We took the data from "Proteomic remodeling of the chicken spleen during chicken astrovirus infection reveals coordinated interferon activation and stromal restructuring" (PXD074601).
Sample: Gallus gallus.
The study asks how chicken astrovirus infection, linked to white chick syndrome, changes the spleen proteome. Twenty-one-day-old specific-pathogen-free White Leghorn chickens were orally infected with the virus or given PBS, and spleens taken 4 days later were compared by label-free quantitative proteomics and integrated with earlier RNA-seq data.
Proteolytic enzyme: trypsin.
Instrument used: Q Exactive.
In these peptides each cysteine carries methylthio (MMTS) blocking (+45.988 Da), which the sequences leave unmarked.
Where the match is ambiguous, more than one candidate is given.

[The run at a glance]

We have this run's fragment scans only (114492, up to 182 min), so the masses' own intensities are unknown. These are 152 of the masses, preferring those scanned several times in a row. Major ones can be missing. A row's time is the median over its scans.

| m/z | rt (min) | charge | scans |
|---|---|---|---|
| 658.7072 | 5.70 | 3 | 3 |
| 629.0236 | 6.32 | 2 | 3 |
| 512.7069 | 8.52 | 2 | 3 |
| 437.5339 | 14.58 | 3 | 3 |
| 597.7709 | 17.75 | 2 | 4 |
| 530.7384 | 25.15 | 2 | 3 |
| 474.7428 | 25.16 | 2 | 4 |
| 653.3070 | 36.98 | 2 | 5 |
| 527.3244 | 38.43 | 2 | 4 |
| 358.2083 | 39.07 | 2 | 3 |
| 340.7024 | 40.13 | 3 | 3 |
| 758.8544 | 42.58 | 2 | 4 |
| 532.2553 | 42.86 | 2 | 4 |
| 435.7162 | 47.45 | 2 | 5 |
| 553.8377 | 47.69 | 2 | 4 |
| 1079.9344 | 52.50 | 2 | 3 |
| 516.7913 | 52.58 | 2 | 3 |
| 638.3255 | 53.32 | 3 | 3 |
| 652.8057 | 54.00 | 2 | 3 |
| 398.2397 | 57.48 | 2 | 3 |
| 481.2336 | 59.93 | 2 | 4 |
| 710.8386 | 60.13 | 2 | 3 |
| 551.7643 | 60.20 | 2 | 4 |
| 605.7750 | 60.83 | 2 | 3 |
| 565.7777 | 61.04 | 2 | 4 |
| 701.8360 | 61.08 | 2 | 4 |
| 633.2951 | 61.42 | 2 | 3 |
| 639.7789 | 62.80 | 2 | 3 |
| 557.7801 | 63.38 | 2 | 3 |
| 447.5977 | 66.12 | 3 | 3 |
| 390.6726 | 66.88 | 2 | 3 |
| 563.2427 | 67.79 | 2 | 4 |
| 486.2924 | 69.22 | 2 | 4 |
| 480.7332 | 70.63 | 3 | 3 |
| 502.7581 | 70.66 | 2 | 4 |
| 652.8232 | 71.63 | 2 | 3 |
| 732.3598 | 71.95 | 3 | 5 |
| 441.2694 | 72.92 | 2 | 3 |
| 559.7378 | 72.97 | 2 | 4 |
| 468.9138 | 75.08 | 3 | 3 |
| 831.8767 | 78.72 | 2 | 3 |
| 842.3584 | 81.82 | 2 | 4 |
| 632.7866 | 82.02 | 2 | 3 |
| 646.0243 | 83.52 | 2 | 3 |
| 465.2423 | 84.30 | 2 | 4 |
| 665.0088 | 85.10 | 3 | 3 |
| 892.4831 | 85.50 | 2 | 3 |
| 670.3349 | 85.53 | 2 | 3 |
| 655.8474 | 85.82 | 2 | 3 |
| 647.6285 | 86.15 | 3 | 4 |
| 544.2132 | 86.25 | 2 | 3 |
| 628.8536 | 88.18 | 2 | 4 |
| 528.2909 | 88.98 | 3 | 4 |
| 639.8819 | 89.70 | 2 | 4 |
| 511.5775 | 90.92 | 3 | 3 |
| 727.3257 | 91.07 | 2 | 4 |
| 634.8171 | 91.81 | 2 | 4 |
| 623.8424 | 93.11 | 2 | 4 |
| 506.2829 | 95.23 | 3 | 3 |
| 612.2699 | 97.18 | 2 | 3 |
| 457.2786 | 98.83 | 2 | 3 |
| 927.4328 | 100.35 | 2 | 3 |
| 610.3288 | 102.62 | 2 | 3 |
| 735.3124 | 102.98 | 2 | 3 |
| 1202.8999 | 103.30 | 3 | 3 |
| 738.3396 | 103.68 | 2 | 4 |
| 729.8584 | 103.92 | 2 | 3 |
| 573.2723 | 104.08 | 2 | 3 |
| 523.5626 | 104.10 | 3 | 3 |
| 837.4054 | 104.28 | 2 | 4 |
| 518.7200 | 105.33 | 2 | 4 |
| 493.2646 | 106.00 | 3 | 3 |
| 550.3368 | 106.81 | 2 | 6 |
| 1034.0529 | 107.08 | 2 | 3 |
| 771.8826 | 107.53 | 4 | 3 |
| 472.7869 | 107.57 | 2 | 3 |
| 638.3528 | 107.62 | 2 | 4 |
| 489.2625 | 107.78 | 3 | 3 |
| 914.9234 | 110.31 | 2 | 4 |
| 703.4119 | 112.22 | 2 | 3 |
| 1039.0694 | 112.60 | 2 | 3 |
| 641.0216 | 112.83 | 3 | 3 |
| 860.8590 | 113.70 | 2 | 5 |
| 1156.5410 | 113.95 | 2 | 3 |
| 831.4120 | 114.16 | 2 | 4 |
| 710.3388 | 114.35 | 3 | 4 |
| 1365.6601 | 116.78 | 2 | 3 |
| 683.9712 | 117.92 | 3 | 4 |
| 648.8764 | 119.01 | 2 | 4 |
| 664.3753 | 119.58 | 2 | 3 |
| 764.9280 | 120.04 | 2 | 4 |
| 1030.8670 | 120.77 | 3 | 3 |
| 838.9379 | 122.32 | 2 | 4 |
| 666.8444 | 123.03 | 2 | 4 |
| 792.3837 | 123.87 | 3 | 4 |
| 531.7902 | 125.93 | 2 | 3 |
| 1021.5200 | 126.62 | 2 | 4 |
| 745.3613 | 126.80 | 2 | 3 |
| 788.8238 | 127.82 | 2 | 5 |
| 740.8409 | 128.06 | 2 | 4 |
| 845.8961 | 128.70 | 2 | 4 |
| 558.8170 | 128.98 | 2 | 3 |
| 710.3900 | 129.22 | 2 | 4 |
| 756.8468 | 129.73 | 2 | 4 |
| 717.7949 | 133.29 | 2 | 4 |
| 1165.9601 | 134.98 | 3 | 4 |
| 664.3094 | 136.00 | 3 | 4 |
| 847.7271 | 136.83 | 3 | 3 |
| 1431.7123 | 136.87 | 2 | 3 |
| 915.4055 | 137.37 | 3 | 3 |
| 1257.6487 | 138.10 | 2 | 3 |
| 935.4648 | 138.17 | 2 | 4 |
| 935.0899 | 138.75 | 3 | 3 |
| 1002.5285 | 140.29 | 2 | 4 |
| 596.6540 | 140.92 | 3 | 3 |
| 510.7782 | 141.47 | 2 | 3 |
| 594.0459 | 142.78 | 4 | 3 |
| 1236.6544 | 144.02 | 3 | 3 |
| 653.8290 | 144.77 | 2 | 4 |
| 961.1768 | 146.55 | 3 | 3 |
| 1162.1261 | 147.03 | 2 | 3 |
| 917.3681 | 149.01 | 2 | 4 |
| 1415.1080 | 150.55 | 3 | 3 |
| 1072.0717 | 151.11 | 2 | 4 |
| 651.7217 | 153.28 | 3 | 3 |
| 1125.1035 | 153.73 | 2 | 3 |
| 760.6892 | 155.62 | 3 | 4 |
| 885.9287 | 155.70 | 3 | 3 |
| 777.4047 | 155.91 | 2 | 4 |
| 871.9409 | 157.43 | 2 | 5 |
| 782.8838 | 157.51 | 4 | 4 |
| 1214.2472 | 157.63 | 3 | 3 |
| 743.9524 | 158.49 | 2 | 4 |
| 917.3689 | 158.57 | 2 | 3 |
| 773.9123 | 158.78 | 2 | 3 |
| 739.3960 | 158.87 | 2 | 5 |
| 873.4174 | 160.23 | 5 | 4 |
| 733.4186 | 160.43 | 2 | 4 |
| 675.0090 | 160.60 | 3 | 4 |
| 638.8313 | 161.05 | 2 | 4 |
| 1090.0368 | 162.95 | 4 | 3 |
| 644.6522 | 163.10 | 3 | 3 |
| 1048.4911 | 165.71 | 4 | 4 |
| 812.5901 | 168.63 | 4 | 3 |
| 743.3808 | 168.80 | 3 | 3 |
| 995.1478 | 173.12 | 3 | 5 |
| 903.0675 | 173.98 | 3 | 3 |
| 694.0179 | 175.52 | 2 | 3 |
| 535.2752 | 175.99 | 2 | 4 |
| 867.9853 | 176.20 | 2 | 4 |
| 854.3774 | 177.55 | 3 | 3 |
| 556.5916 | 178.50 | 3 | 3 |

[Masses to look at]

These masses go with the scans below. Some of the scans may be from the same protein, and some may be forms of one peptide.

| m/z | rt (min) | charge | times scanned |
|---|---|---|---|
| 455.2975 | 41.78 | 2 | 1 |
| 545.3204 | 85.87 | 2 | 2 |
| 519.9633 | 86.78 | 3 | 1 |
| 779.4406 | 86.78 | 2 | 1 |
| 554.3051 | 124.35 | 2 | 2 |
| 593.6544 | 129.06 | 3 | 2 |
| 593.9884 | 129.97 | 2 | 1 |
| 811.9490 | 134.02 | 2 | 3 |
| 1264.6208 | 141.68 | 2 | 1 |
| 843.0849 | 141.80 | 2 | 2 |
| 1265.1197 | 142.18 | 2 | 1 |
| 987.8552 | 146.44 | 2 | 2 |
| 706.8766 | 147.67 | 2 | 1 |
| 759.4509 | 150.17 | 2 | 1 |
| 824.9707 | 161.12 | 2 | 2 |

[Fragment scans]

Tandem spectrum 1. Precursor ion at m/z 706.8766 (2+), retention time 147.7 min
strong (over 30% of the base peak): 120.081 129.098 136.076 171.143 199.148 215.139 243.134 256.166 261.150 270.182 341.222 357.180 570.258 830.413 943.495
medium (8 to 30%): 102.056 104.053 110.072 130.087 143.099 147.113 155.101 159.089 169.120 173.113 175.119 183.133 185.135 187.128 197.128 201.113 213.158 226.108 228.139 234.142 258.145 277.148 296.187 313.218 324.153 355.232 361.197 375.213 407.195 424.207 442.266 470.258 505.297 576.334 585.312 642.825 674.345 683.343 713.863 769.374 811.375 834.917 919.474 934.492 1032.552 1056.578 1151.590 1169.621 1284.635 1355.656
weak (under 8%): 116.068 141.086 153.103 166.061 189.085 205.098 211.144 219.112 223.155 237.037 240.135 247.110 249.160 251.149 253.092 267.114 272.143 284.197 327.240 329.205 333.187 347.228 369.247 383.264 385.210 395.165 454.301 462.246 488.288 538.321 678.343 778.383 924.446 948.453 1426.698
Peptide: LENLIFLYMEK
ID confidence: near certain, 99%
Assigned peaks:
imm. E	102.056
imm. M	104.053
imm. F	120.081
y1-NH3	130.087
imm. Y	136.076
y1	147.113
a2	215.139
b2	243.134
y2-H2O	258.145
b3	357.180
y3	407.195
a4	442.266
b4	470.258
int NLIF	488.288
y4	570.258
y5	683.343
y6	830.413
y7	943.495
y8	1056.578

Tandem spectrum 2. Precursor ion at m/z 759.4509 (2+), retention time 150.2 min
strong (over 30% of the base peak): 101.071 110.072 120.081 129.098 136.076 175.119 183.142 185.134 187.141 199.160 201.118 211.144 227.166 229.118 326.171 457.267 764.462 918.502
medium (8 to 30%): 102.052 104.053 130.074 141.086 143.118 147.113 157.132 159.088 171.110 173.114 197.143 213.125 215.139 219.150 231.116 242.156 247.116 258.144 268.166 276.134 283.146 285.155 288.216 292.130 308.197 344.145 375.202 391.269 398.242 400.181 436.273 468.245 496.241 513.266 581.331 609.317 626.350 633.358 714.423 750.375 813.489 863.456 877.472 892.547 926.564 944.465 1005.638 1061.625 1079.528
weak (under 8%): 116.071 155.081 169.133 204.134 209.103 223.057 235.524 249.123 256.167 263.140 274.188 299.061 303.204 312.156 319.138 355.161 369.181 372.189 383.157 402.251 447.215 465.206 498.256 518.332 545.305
Peptide: LDGNLLKPPIPLDL
ID confidence: very likely, 90%
Assigned peaks:
b2	229.118
a3	258.144
a4	372.189
b4-NH3	383.157
b4	400.181
y4	457.267
b5-NH3	496.241
b5	513.266
b6-NH3	609.317
b6	626.350
y7	764.462
y8	892.547
y9	1005.638
b10	1061.625

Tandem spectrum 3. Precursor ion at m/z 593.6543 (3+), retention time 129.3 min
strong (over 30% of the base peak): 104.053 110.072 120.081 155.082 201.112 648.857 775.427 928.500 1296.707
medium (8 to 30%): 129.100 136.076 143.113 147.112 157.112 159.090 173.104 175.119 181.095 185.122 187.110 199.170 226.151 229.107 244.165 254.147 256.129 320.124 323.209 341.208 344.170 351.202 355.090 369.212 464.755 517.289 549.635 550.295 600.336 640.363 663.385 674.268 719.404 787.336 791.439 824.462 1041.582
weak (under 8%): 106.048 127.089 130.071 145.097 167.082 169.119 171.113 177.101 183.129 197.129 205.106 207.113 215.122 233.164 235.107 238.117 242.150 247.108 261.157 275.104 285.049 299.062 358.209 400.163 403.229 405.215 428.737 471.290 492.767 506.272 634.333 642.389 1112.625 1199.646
Peptide: MPPGVPSAIHQLFLDR with an M+1 precursor
ID confidence: near certain, 99%
Assigned peaks:
imm. M	104.053
imm. H	110.072
imm. F	120.081
int PG	155.082
y1	175.119
int VP	197.129
int LF-CO	233.164
int PSA-H2O	238.117
int QL	242.150
int PSA	256.129
int LF	261.157
int PPGV	351.202
int PSAI	369.212
y3	403.229
y7++	464.755
int PSAIH	506.272
y14+++	517.289
y15+++	549.635
y4	550.295
y10++	600.336
int PSAIHQ	634.333
y11++	648.857
y5	663.385
y14++	775.427
y6	791.439
y7	928.500
y8	1041.582
y9	1112.625
y10	1199.646
y11	1296.707

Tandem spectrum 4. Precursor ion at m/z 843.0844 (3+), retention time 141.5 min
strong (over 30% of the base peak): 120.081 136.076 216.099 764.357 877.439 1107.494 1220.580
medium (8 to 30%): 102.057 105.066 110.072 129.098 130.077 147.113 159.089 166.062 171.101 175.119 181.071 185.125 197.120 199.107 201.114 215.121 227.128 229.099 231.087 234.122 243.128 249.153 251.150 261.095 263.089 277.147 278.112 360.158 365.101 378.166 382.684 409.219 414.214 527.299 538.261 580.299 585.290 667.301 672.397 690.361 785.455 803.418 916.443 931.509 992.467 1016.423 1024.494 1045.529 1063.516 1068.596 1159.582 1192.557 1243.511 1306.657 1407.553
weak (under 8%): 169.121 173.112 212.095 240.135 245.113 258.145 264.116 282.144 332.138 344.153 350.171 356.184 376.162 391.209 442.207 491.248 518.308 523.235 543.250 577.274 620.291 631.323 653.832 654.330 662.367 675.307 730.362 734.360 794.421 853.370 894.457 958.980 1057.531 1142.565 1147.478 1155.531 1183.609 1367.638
Peptide: IHYLYLQNNFIDDLPEESFR with an M+1 precursor
ID confidence: near certain, 99%
Assigned peaks:
imm. H	110.072
imm. F	120.081
imm. Y	136.076
y1	175.119
b2	251.150
int NNF	376.162
y6++	382.684
y3-H2O	391.209
y3	409.219
b3	414.214
b4	527.299
y4	538.261
int HYLY	577.274
b9++	580.299
b10++	653.832
b10++ iso1	654.330
a5	662.367
y5	667.301
b5	690.361
y6	764.357
y7	877.439
b7	931.509
y8	992.467
y9	1107.494
b9-NH3	1142.565
b9	1159.582
y10	1220.580
b10	1306.657
y11	1367.638

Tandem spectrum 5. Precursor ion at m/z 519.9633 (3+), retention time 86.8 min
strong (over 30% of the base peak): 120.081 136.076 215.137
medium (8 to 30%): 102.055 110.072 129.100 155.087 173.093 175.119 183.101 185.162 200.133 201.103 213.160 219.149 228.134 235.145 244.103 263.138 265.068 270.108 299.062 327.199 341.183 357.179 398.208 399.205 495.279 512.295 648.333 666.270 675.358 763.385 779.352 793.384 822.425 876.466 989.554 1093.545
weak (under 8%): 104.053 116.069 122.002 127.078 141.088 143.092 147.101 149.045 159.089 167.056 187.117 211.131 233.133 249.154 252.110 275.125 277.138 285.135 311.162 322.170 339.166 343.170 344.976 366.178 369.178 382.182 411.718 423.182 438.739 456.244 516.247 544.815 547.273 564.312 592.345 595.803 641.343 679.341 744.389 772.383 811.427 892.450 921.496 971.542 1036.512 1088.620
Peptide: LENLVLLDLHHNK
ID confidence: near certain, 98%
Assigned peaks:
imm. E	102.055
imm. H	110.072
a2	215.137
b3-H2O	339.166
b3	357.179
y7++	438.739
y8++	495.279
y9++	544.815
y10-H2O++	592.345
y6	763.385
y7	876.466
y8-H2O	971.542
y8	989.554
y9	1088.620

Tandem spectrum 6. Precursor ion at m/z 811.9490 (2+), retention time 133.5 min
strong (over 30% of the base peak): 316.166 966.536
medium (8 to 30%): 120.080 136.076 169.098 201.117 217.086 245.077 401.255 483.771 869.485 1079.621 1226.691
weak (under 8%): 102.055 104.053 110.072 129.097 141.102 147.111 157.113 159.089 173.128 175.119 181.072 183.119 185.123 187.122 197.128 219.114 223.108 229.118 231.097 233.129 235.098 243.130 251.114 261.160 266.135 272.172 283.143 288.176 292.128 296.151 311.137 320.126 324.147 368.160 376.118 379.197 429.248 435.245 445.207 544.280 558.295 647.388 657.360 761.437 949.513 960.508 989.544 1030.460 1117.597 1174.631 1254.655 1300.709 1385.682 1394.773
Peptide: EVPAFLPPNLEQLR
ID confidence: very likely, 90%
Assigned peaks:
a1	102.055
imm. F	120.080
int PA-CO	141.102
int PA	169.098
y1	175.119
int VP	197.128
int AF	219.114
b2	229.118
int FL	261.160
int PAF	316.166
b4-H2O	379.197
int PAFL	429.248
y7++	435.245
y8++	483.771
b5	544.280
b6	657.360
y7	869.485
y8-NH3	949.513
y8	966.536
y9	1079.621
y10	1226.691
y12	1394.773

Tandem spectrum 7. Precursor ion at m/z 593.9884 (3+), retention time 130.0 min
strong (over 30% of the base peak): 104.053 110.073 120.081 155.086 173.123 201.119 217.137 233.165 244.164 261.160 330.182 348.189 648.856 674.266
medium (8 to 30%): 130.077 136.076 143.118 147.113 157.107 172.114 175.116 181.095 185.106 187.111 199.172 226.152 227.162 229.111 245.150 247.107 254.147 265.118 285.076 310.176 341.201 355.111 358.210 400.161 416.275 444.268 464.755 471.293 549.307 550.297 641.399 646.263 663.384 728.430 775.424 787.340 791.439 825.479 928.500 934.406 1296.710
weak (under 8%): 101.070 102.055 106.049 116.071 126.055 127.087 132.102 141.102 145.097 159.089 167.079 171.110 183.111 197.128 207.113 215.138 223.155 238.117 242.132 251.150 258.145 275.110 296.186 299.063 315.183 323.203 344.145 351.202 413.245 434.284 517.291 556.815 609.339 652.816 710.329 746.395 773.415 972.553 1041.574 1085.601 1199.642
Peptide: MPPGVPSAIHQLFLDR with an M+2 precursor
ID confidence: near certain, 99%
Assigned peaks:
imm. Q	101.070
imm. M	104.053
imm. H	110.073
imm. F	120.081
y1-H2O	157.107
y1	175.116
int PGV	254.147
int PPGV	351.202
y7++	464.755
y14+++	517.291
y4	550.297
y9++	556.815
y11++	648.856
y5	663.384
y14++	775.424
y6	791.439
y7	928.500
y8	1041.574
y10	1199.642
y11	1296.710

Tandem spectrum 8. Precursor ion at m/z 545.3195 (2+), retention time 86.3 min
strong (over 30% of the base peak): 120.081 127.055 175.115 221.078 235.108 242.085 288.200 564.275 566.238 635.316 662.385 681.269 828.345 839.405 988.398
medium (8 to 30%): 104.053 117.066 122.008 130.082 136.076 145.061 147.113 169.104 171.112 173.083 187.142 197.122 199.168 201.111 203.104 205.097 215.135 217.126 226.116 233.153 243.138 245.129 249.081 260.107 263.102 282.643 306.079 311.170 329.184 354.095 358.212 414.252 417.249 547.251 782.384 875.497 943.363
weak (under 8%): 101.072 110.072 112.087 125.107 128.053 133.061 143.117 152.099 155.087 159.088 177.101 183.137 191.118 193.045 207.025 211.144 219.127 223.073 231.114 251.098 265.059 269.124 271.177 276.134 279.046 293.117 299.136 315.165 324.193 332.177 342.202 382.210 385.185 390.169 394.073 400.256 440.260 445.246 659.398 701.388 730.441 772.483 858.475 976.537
Peptide: LTNVPFISAK
ID confidence: toss-up, 50%
Could also be: something unlisted, toss-up, 50%
Assigned peaks:
imm. F	120.081
y1	147.113
a2	187.142
b2	215.135
b3-H2O	311.170
b3	329.184
y4-H2O	400.256
y6	662.385
y8-NH3	858.475
y8	875.497
y9	976.537

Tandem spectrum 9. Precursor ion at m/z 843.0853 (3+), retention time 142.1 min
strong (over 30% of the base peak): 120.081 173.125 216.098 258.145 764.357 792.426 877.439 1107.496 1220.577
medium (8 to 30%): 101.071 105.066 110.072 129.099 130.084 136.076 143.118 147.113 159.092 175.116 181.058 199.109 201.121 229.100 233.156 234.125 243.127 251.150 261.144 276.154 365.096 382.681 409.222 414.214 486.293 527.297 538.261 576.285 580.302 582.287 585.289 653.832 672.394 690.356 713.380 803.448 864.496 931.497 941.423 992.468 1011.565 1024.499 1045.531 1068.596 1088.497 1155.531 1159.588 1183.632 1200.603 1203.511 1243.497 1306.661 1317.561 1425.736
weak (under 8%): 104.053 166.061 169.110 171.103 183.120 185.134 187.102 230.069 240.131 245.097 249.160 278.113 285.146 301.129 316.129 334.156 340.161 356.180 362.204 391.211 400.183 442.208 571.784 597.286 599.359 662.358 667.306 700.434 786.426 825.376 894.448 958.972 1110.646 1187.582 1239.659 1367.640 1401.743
Peptide: IHYLYLQNNFIDDLPEESFR with an M+1 precursor
ID confidence: near certain, 99%
Assigned peaks:
imm. Q	101.071
imm. H	110.072
imm. F	120.081
imm. Y	136.076
y1	175.116
b2	251.150
int HY	301.129
y5++	334.156
y6++	382.681
y3-H2O	391.211
y3	409.222
b3	414.214
b4	527.297
y4	538.261
b9-NH3++	571.784
b9++	580.302
b10++	653.832
y5	667.306
b5	690.356
y6	764.357
b6	803.448
y7	877.439
b7	931.497
y8	992.468
y9	1107.496
b9	1159.588
y10	1220.577
b10	1306.661
y11	1367.640
b11-H2O	1401.743

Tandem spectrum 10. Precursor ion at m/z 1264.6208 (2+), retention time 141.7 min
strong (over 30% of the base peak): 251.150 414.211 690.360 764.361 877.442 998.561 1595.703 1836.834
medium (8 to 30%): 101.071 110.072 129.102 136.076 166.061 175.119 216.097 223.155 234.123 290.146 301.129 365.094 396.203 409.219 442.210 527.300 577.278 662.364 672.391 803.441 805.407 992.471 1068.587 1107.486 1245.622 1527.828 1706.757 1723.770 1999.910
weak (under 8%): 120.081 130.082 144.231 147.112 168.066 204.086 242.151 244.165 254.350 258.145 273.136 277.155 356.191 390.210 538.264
Peptide: IHYLYLQNNFIDDLPEESFR with an M+2 precursor
ID confidence: near certain, 99%
Assigned peaks:
imm. Q	101.071
imm. H	110.072
imm. F	120.081
imm. Y	136.076
y1	175.119
a2	223.155
int LQ	242.151
b2	251.150
int HY-CO	273.136
int YL	277.155
int HY	301.129
int LQN	356.191
b3-H2O	396.203
y3	409.219
b3	414.211
b4	527.300
y4	538.264
int HYLY	577.278
a5	662.364
b5	690.360
y6	764.361
b6	803.441
y7	877.442
y8	992.471
y9	1107.486
y13	1595.703
y14-NH3	1706.757
y14	1723.770
y16	1999.910

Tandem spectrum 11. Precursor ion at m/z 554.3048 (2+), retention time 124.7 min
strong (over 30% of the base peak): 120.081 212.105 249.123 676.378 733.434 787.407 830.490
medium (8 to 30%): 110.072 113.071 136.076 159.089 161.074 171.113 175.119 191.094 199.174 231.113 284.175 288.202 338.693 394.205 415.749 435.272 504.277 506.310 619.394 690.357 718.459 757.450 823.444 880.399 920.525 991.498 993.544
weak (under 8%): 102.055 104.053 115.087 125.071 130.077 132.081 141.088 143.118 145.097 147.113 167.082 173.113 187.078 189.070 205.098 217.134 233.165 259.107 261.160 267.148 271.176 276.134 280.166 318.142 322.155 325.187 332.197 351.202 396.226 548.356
Peptide: EFPNLAFIR with an M+1 precursor
ID confidence: near certain, 99%
Assigned peaks:
a1	102.055
imm. F	120.081
y1	175.119
int PN	212.105
int FI-CO	233.165
a2	249.123
b2-H2O	259.107
int FI	261.160
y2-NH3	271.176
y2	288.202
int PNL	325.187
int LAF	332.197
int PNLA	396.226
y7++	415.749
y3	435.272
y4	506.310
y5	619.394
y6	733.434
y7	830.490

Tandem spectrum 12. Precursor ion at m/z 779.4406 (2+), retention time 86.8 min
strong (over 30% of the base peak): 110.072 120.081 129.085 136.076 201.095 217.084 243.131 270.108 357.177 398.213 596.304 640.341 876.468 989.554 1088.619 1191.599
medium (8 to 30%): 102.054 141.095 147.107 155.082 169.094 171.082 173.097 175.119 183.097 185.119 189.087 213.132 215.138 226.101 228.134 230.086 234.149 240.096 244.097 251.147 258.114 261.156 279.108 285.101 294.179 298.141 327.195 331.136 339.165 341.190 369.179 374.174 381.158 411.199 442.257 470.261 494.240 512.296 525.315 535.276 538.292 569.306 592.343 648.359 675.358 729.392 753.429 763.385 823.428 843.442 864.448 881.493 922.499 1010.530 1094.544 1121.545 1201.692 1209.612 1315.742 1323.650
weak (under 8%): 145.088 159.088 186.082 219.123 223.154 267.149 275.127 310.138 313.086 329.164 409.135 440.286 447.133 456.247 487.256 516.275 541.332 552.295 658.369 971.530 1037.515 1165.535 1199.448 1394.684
The same neutral mass as scan 5, at another charge and at about the same time. Shared peaks include scan 5's b3, y6, y7, y8 and y9.
Peptide: LENLVLLDLHHNK
ID confidence: near certain, 99%
Assigned peaks:
imm. E	102.054
imm. H	110.072
a2	215.138
b2	243.131
y2	261.156
b3-H2O	339.165
b3	357.177
y3	398.213
int NLVL	440.286
int ENLV	456.247
b4	470.261
y4	535.276
b5-NH3	552.295
y10-H2O++	592.343
y5	648.359
y11++	658.369
y6	763.385
y7	876.468
y8-H2O	971.530
y8	989.554
y9	1088.619
y10	1201.692
y11	1315.742

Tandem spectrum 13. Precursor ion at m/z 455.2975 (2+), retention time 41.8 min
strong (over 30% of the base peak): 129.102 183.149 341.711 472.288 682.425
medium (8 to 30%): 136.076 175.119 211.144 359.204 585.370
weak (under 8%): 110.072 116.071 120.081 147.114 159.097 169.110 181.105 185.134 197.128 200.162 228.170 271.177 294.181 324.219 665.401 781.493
Peptide: KVPIIPSR
ID confidence: near certain, 99%
Assigned peaks:
y1	175.119
int VP	197.128
b2-NH3	211.144
b2	228.170
y3	359.204
y4	472.288
y5	585.370
y6-NH3	665.401
y6	682.425
y7	781.493

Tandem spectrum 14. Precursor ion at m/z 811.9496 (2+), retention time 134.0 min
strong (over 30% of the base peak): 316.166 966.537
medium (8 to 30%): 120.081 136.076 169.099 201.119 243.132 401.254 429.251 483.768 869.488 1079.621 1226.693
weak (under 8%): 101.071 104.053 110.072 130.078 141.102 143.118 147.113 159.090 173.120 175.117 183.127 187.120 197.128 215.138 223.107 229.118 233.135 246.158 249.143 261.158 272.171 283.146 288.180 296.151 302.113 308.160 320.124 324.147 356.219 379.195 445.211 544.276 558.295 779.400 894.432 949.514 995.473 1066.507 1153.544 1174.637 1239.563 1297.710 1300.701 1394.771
The same precursor as scan 6. The peaks in common include that scan's b5, y1, y7, y8, y8++, y9, y10 and y12.
Peptide: EVPAFLPPNLEQLR
ID confidence: near certain, 99%
Assigned peaks:
imm. Q	101.071
imm. F	120.081
int PA-CO	141.102
int PA	169.099
y1	175.117
int VP	197.128
int LE-CO	215.138
b2	229.118
int LE	243.132
int FL	261.158
b3-H2O	308.160
int PAF	316.166
b4-H2O	379.195
int PAFL	429.251
y8++	483.768
b5	544.276
y7	869.488
y8-NH3	949.514
y8	966.537
y9	1079.621
y10	1226.693
y11	1297.710
y12	1394.771

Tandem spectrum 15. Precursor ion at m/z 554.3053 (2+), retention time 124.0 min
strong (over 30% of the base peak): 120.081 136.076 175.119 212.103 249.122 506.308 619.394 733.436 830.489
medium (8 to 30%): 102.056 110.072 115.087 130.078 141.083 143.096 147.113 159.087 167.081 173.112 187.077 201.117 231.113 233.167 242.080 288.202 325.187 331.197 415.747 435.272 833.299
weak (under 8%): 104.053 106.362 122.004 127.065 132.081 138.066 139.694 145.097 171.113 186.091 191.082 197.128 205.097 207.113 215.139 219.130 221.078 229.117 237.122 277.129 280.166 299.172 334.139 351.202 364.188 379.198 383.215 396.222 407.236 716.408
Peptide: EFPNLAFIR with an M+1 precursor
ID confidence: near certain, 99%
Assigned peaks:
a1	102.056
imm. F	120.081
y1	175.119
int PN	212.103
a2	249.122
y2	288.202
int NLA	299.172
int PNL	325.187
int PNLA	396.222
y7-NH3++	407.236
y7++	415.747
y3	435.272
y4	506.308
y5	619.394
y6-NH3	716.408
y6	733.436
y7	830.489

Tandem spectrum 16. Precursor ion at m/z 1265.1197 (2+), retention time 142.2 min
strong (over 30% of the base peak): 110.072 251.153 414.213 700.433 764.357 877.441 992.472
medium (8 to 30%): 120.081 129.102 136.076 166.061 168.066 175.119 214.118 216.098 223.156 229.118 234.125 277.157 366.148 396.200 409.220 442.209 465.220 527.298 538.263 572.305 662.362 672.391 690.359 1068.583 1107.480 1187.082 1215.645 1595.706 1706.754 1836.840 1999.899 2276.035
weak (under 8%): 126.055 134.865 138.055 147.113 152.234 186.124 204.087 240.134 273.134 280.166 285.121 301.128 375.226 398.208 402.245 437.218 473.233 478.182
Peptide: IHYLYLQNNFIDDLPEESFR with an M+3 precursor
ID confidence: very likely, 90%
Assigned peaks:
imm. H	110.072
imm. F	120.081
imm. Y	136.076
y1	175.119
a2	223.156
int ID	229.118
b2	251.153
int HY-CO	273.134
int YL	277.157
int HY	301.128
b3-H2O	396.200
y3	409.220
b3	414.213
b4	527.298
y4	538.263
a5	662.362
b5	690.359
y6	764.357
y7	877.441
y8	992.472
y9	1107.480
y13	1595.706
y14-NH3	1706.754

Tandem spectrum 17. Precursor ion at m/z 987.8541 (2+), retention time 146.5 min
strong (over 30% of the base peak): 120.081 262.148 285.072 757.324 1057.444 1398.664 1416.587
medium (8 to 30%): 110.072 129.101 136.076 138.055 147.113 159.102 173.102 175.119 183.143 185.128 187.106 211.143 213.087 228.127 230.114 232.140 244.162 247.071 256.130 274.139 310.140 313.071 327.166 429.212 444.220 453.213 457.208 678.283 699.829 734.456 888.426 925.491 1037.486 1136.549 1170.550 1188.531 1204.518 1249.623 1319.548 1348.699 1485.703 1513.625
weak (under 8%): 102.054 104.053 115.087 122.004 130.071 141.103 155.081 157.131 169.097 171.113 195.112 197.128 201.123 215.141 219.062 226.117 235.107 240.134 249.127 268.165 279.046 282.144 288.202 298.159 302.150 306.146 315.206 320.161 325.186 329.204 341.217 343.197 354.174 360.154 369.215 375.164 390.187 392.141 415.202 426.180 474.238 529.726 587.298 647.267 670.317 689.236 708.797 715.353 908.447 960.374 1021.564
Peptide: CYCPPDFPSALYCDSR
ID confidence: near certain, 99%
Assigned peaks:
imm. F	120.081
imm. Y	136.076
y1	175.119
int PSA	256.130
y2	262.148
a2	285.072
int PPD	310.140
b2	313.071
y3-NH3	360.154
int PSAL	369.215
int PPDF	457.208
y5	689.236
y12++	708.797
y13++	757.324
y8	960.374
y9	1057.444
y10	1204.518
y11	1319.548
y12	1416.587
y13	1513.625

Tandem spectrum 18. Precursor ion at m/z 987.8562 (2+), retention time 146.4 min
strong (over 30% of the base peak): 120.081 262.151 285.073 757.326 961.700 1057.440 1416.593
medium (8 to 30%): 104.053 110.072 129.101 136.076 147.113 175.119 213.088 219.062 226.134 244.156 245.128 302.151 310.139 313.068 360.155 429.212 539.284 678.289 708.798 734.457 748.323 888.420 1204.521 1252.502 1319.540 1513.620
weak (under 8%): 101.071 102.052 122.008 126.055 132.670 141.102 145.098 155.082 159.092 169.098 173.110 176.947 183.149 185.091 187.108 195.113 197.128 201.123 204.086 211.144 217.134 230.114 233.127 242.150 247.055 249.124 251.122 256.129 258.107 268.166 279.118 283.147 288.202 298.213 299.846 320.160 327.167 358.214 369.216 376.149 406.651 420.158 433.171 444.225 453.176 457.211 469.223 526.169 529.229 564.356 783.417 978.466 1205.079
The same precursor as scan 17 and at about the same time. Shared peaks include that scan's y1, y2, y9, y10, y11, y12, y12++ and y13++.
Peptide: CYCPPDFPSALYCDSR
ID confidence: near certain, 99%
Assigned peaks:
imm. F	120.081
a1	122.008
imm. Y	136.076
y1	175.119
int PS	185.091
int PP	195.113
int PD	213.088
int FP-CO	217.134
int CP-CO	219.062
int FP	245.128
int CP	247.055
int PSA	256.129
y2	262.151
a2	285.073
int PPD	310.139
b2	313.068
y3-NH3	360.155
int PSAL	369.216
int PPDF	457.211
y9++	529.229
y12++	708.798
y13-H2O++	748.323
y13++	757.326
y9	1057.440
y10	1204.521
y11	1319.540
y12	1416.593

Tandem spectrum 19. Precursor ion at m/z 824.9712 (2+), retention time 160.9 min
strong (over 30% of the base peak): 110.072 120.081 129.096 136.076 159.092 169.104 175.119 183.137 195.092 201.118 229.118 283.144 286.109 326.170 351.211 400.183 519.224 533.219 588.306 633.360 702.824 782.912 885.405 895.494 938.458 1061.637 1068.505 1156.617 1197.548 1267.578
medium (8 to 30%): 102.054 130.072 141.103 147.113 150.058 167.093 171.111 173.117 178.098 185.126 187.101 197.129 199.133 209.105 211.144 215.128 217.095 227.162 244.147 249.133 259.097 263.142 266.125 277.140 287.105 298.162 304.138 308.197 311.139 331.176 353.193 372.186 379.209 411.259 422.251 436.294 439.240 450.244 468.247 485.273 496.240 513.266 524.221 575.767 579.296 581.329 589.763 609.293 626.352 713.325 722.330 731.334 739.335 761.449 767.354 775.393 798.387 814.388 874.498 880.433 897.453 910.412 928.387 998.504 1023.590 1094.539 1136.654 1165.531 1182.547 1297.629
Compared with scan 2, this peptide measures about 131.04 Da heavier. Shared peaks include scan 2's b2, b4, b5, b6 and b10. Moved by the same mass: that scan's y4 to 588.306 (y5 here), y7 to 895.494 (y8 here), y8 to 1023.590 (y9 here).
Peptide: LDGNLLKPPIPLDLM
ID confidence: very likely, 90%
Assigned peaks:
y1	150.058
b2	229.118
y2	263.142
a4	372.186
b4	400.183
a5	485.273
b5-NH3	496.240
b5	513.266
y5	588.306
b6	626.352
y8	895.494
y9	1023.590
b10	1061.637

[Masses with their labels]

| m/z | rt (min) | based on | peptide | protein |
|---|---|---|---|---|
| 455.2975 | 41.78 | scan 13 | KVPIIPSR | PRELP |
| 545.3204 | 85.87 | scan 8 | LTNVPFISAK (only a guess) | PRELP, if the peptide is right |
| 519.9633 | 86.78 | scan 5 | LENLVLLDLHHNK | PRELP |
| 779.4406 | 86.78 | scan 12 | LENLVLLDLHHNK | PRELP |
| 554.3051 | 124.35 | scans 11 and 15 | EFPNLAFIR with an M+1 precursor | PRELP |
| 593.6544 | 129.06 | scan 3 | MPPGVPSAIHQLFLDR with an M+1 precursor | PRELP |
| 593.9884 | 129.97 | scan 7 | MPPGVPSAIHQLFLDR with an M+2 precursor | PRELP |
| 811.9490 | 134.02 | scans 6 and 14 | EVPAFLPPNLEQLR | PRELP |
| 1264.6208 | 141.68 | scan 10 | IHYLYLQNNFIDDLPEESFR with an M+2 precursor | PRELP |
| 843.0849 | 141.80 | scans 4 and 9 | IHYLYLQNNFIDDLPEESFR with an M+1 precursor | PRELP |
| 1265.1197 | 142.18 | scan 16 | IHYLYLQNNFIDDLPEESFR with an M+3 precursor | PRELP |
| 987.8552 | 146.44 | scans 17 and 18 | CYCPPDFPSALYCDSR | PRELP |
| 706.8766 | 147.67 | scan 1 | LENLIFLYMEK | PRELP |
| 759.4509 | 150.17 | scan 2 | LDGNLLKPPIPLDL | PRELP |
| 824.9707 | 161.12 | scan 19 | LDGNLLKPPIPLDLM | PRELP |

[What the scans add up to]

- Scans 1, 2, 3, 4, 5, 6, 7, 9, 10, 11, 12, 13, 14, 15, 16, 17, 18 and 19: 10 peptides of Keratocan (PRELP, A0A8V1A1E8). These scans cover residues 128-143, 147-174, 200-210, 215-228, 245-257, 287-302, 315-323 and 409-423 of its 434 residues. Scan 8 may belong here too.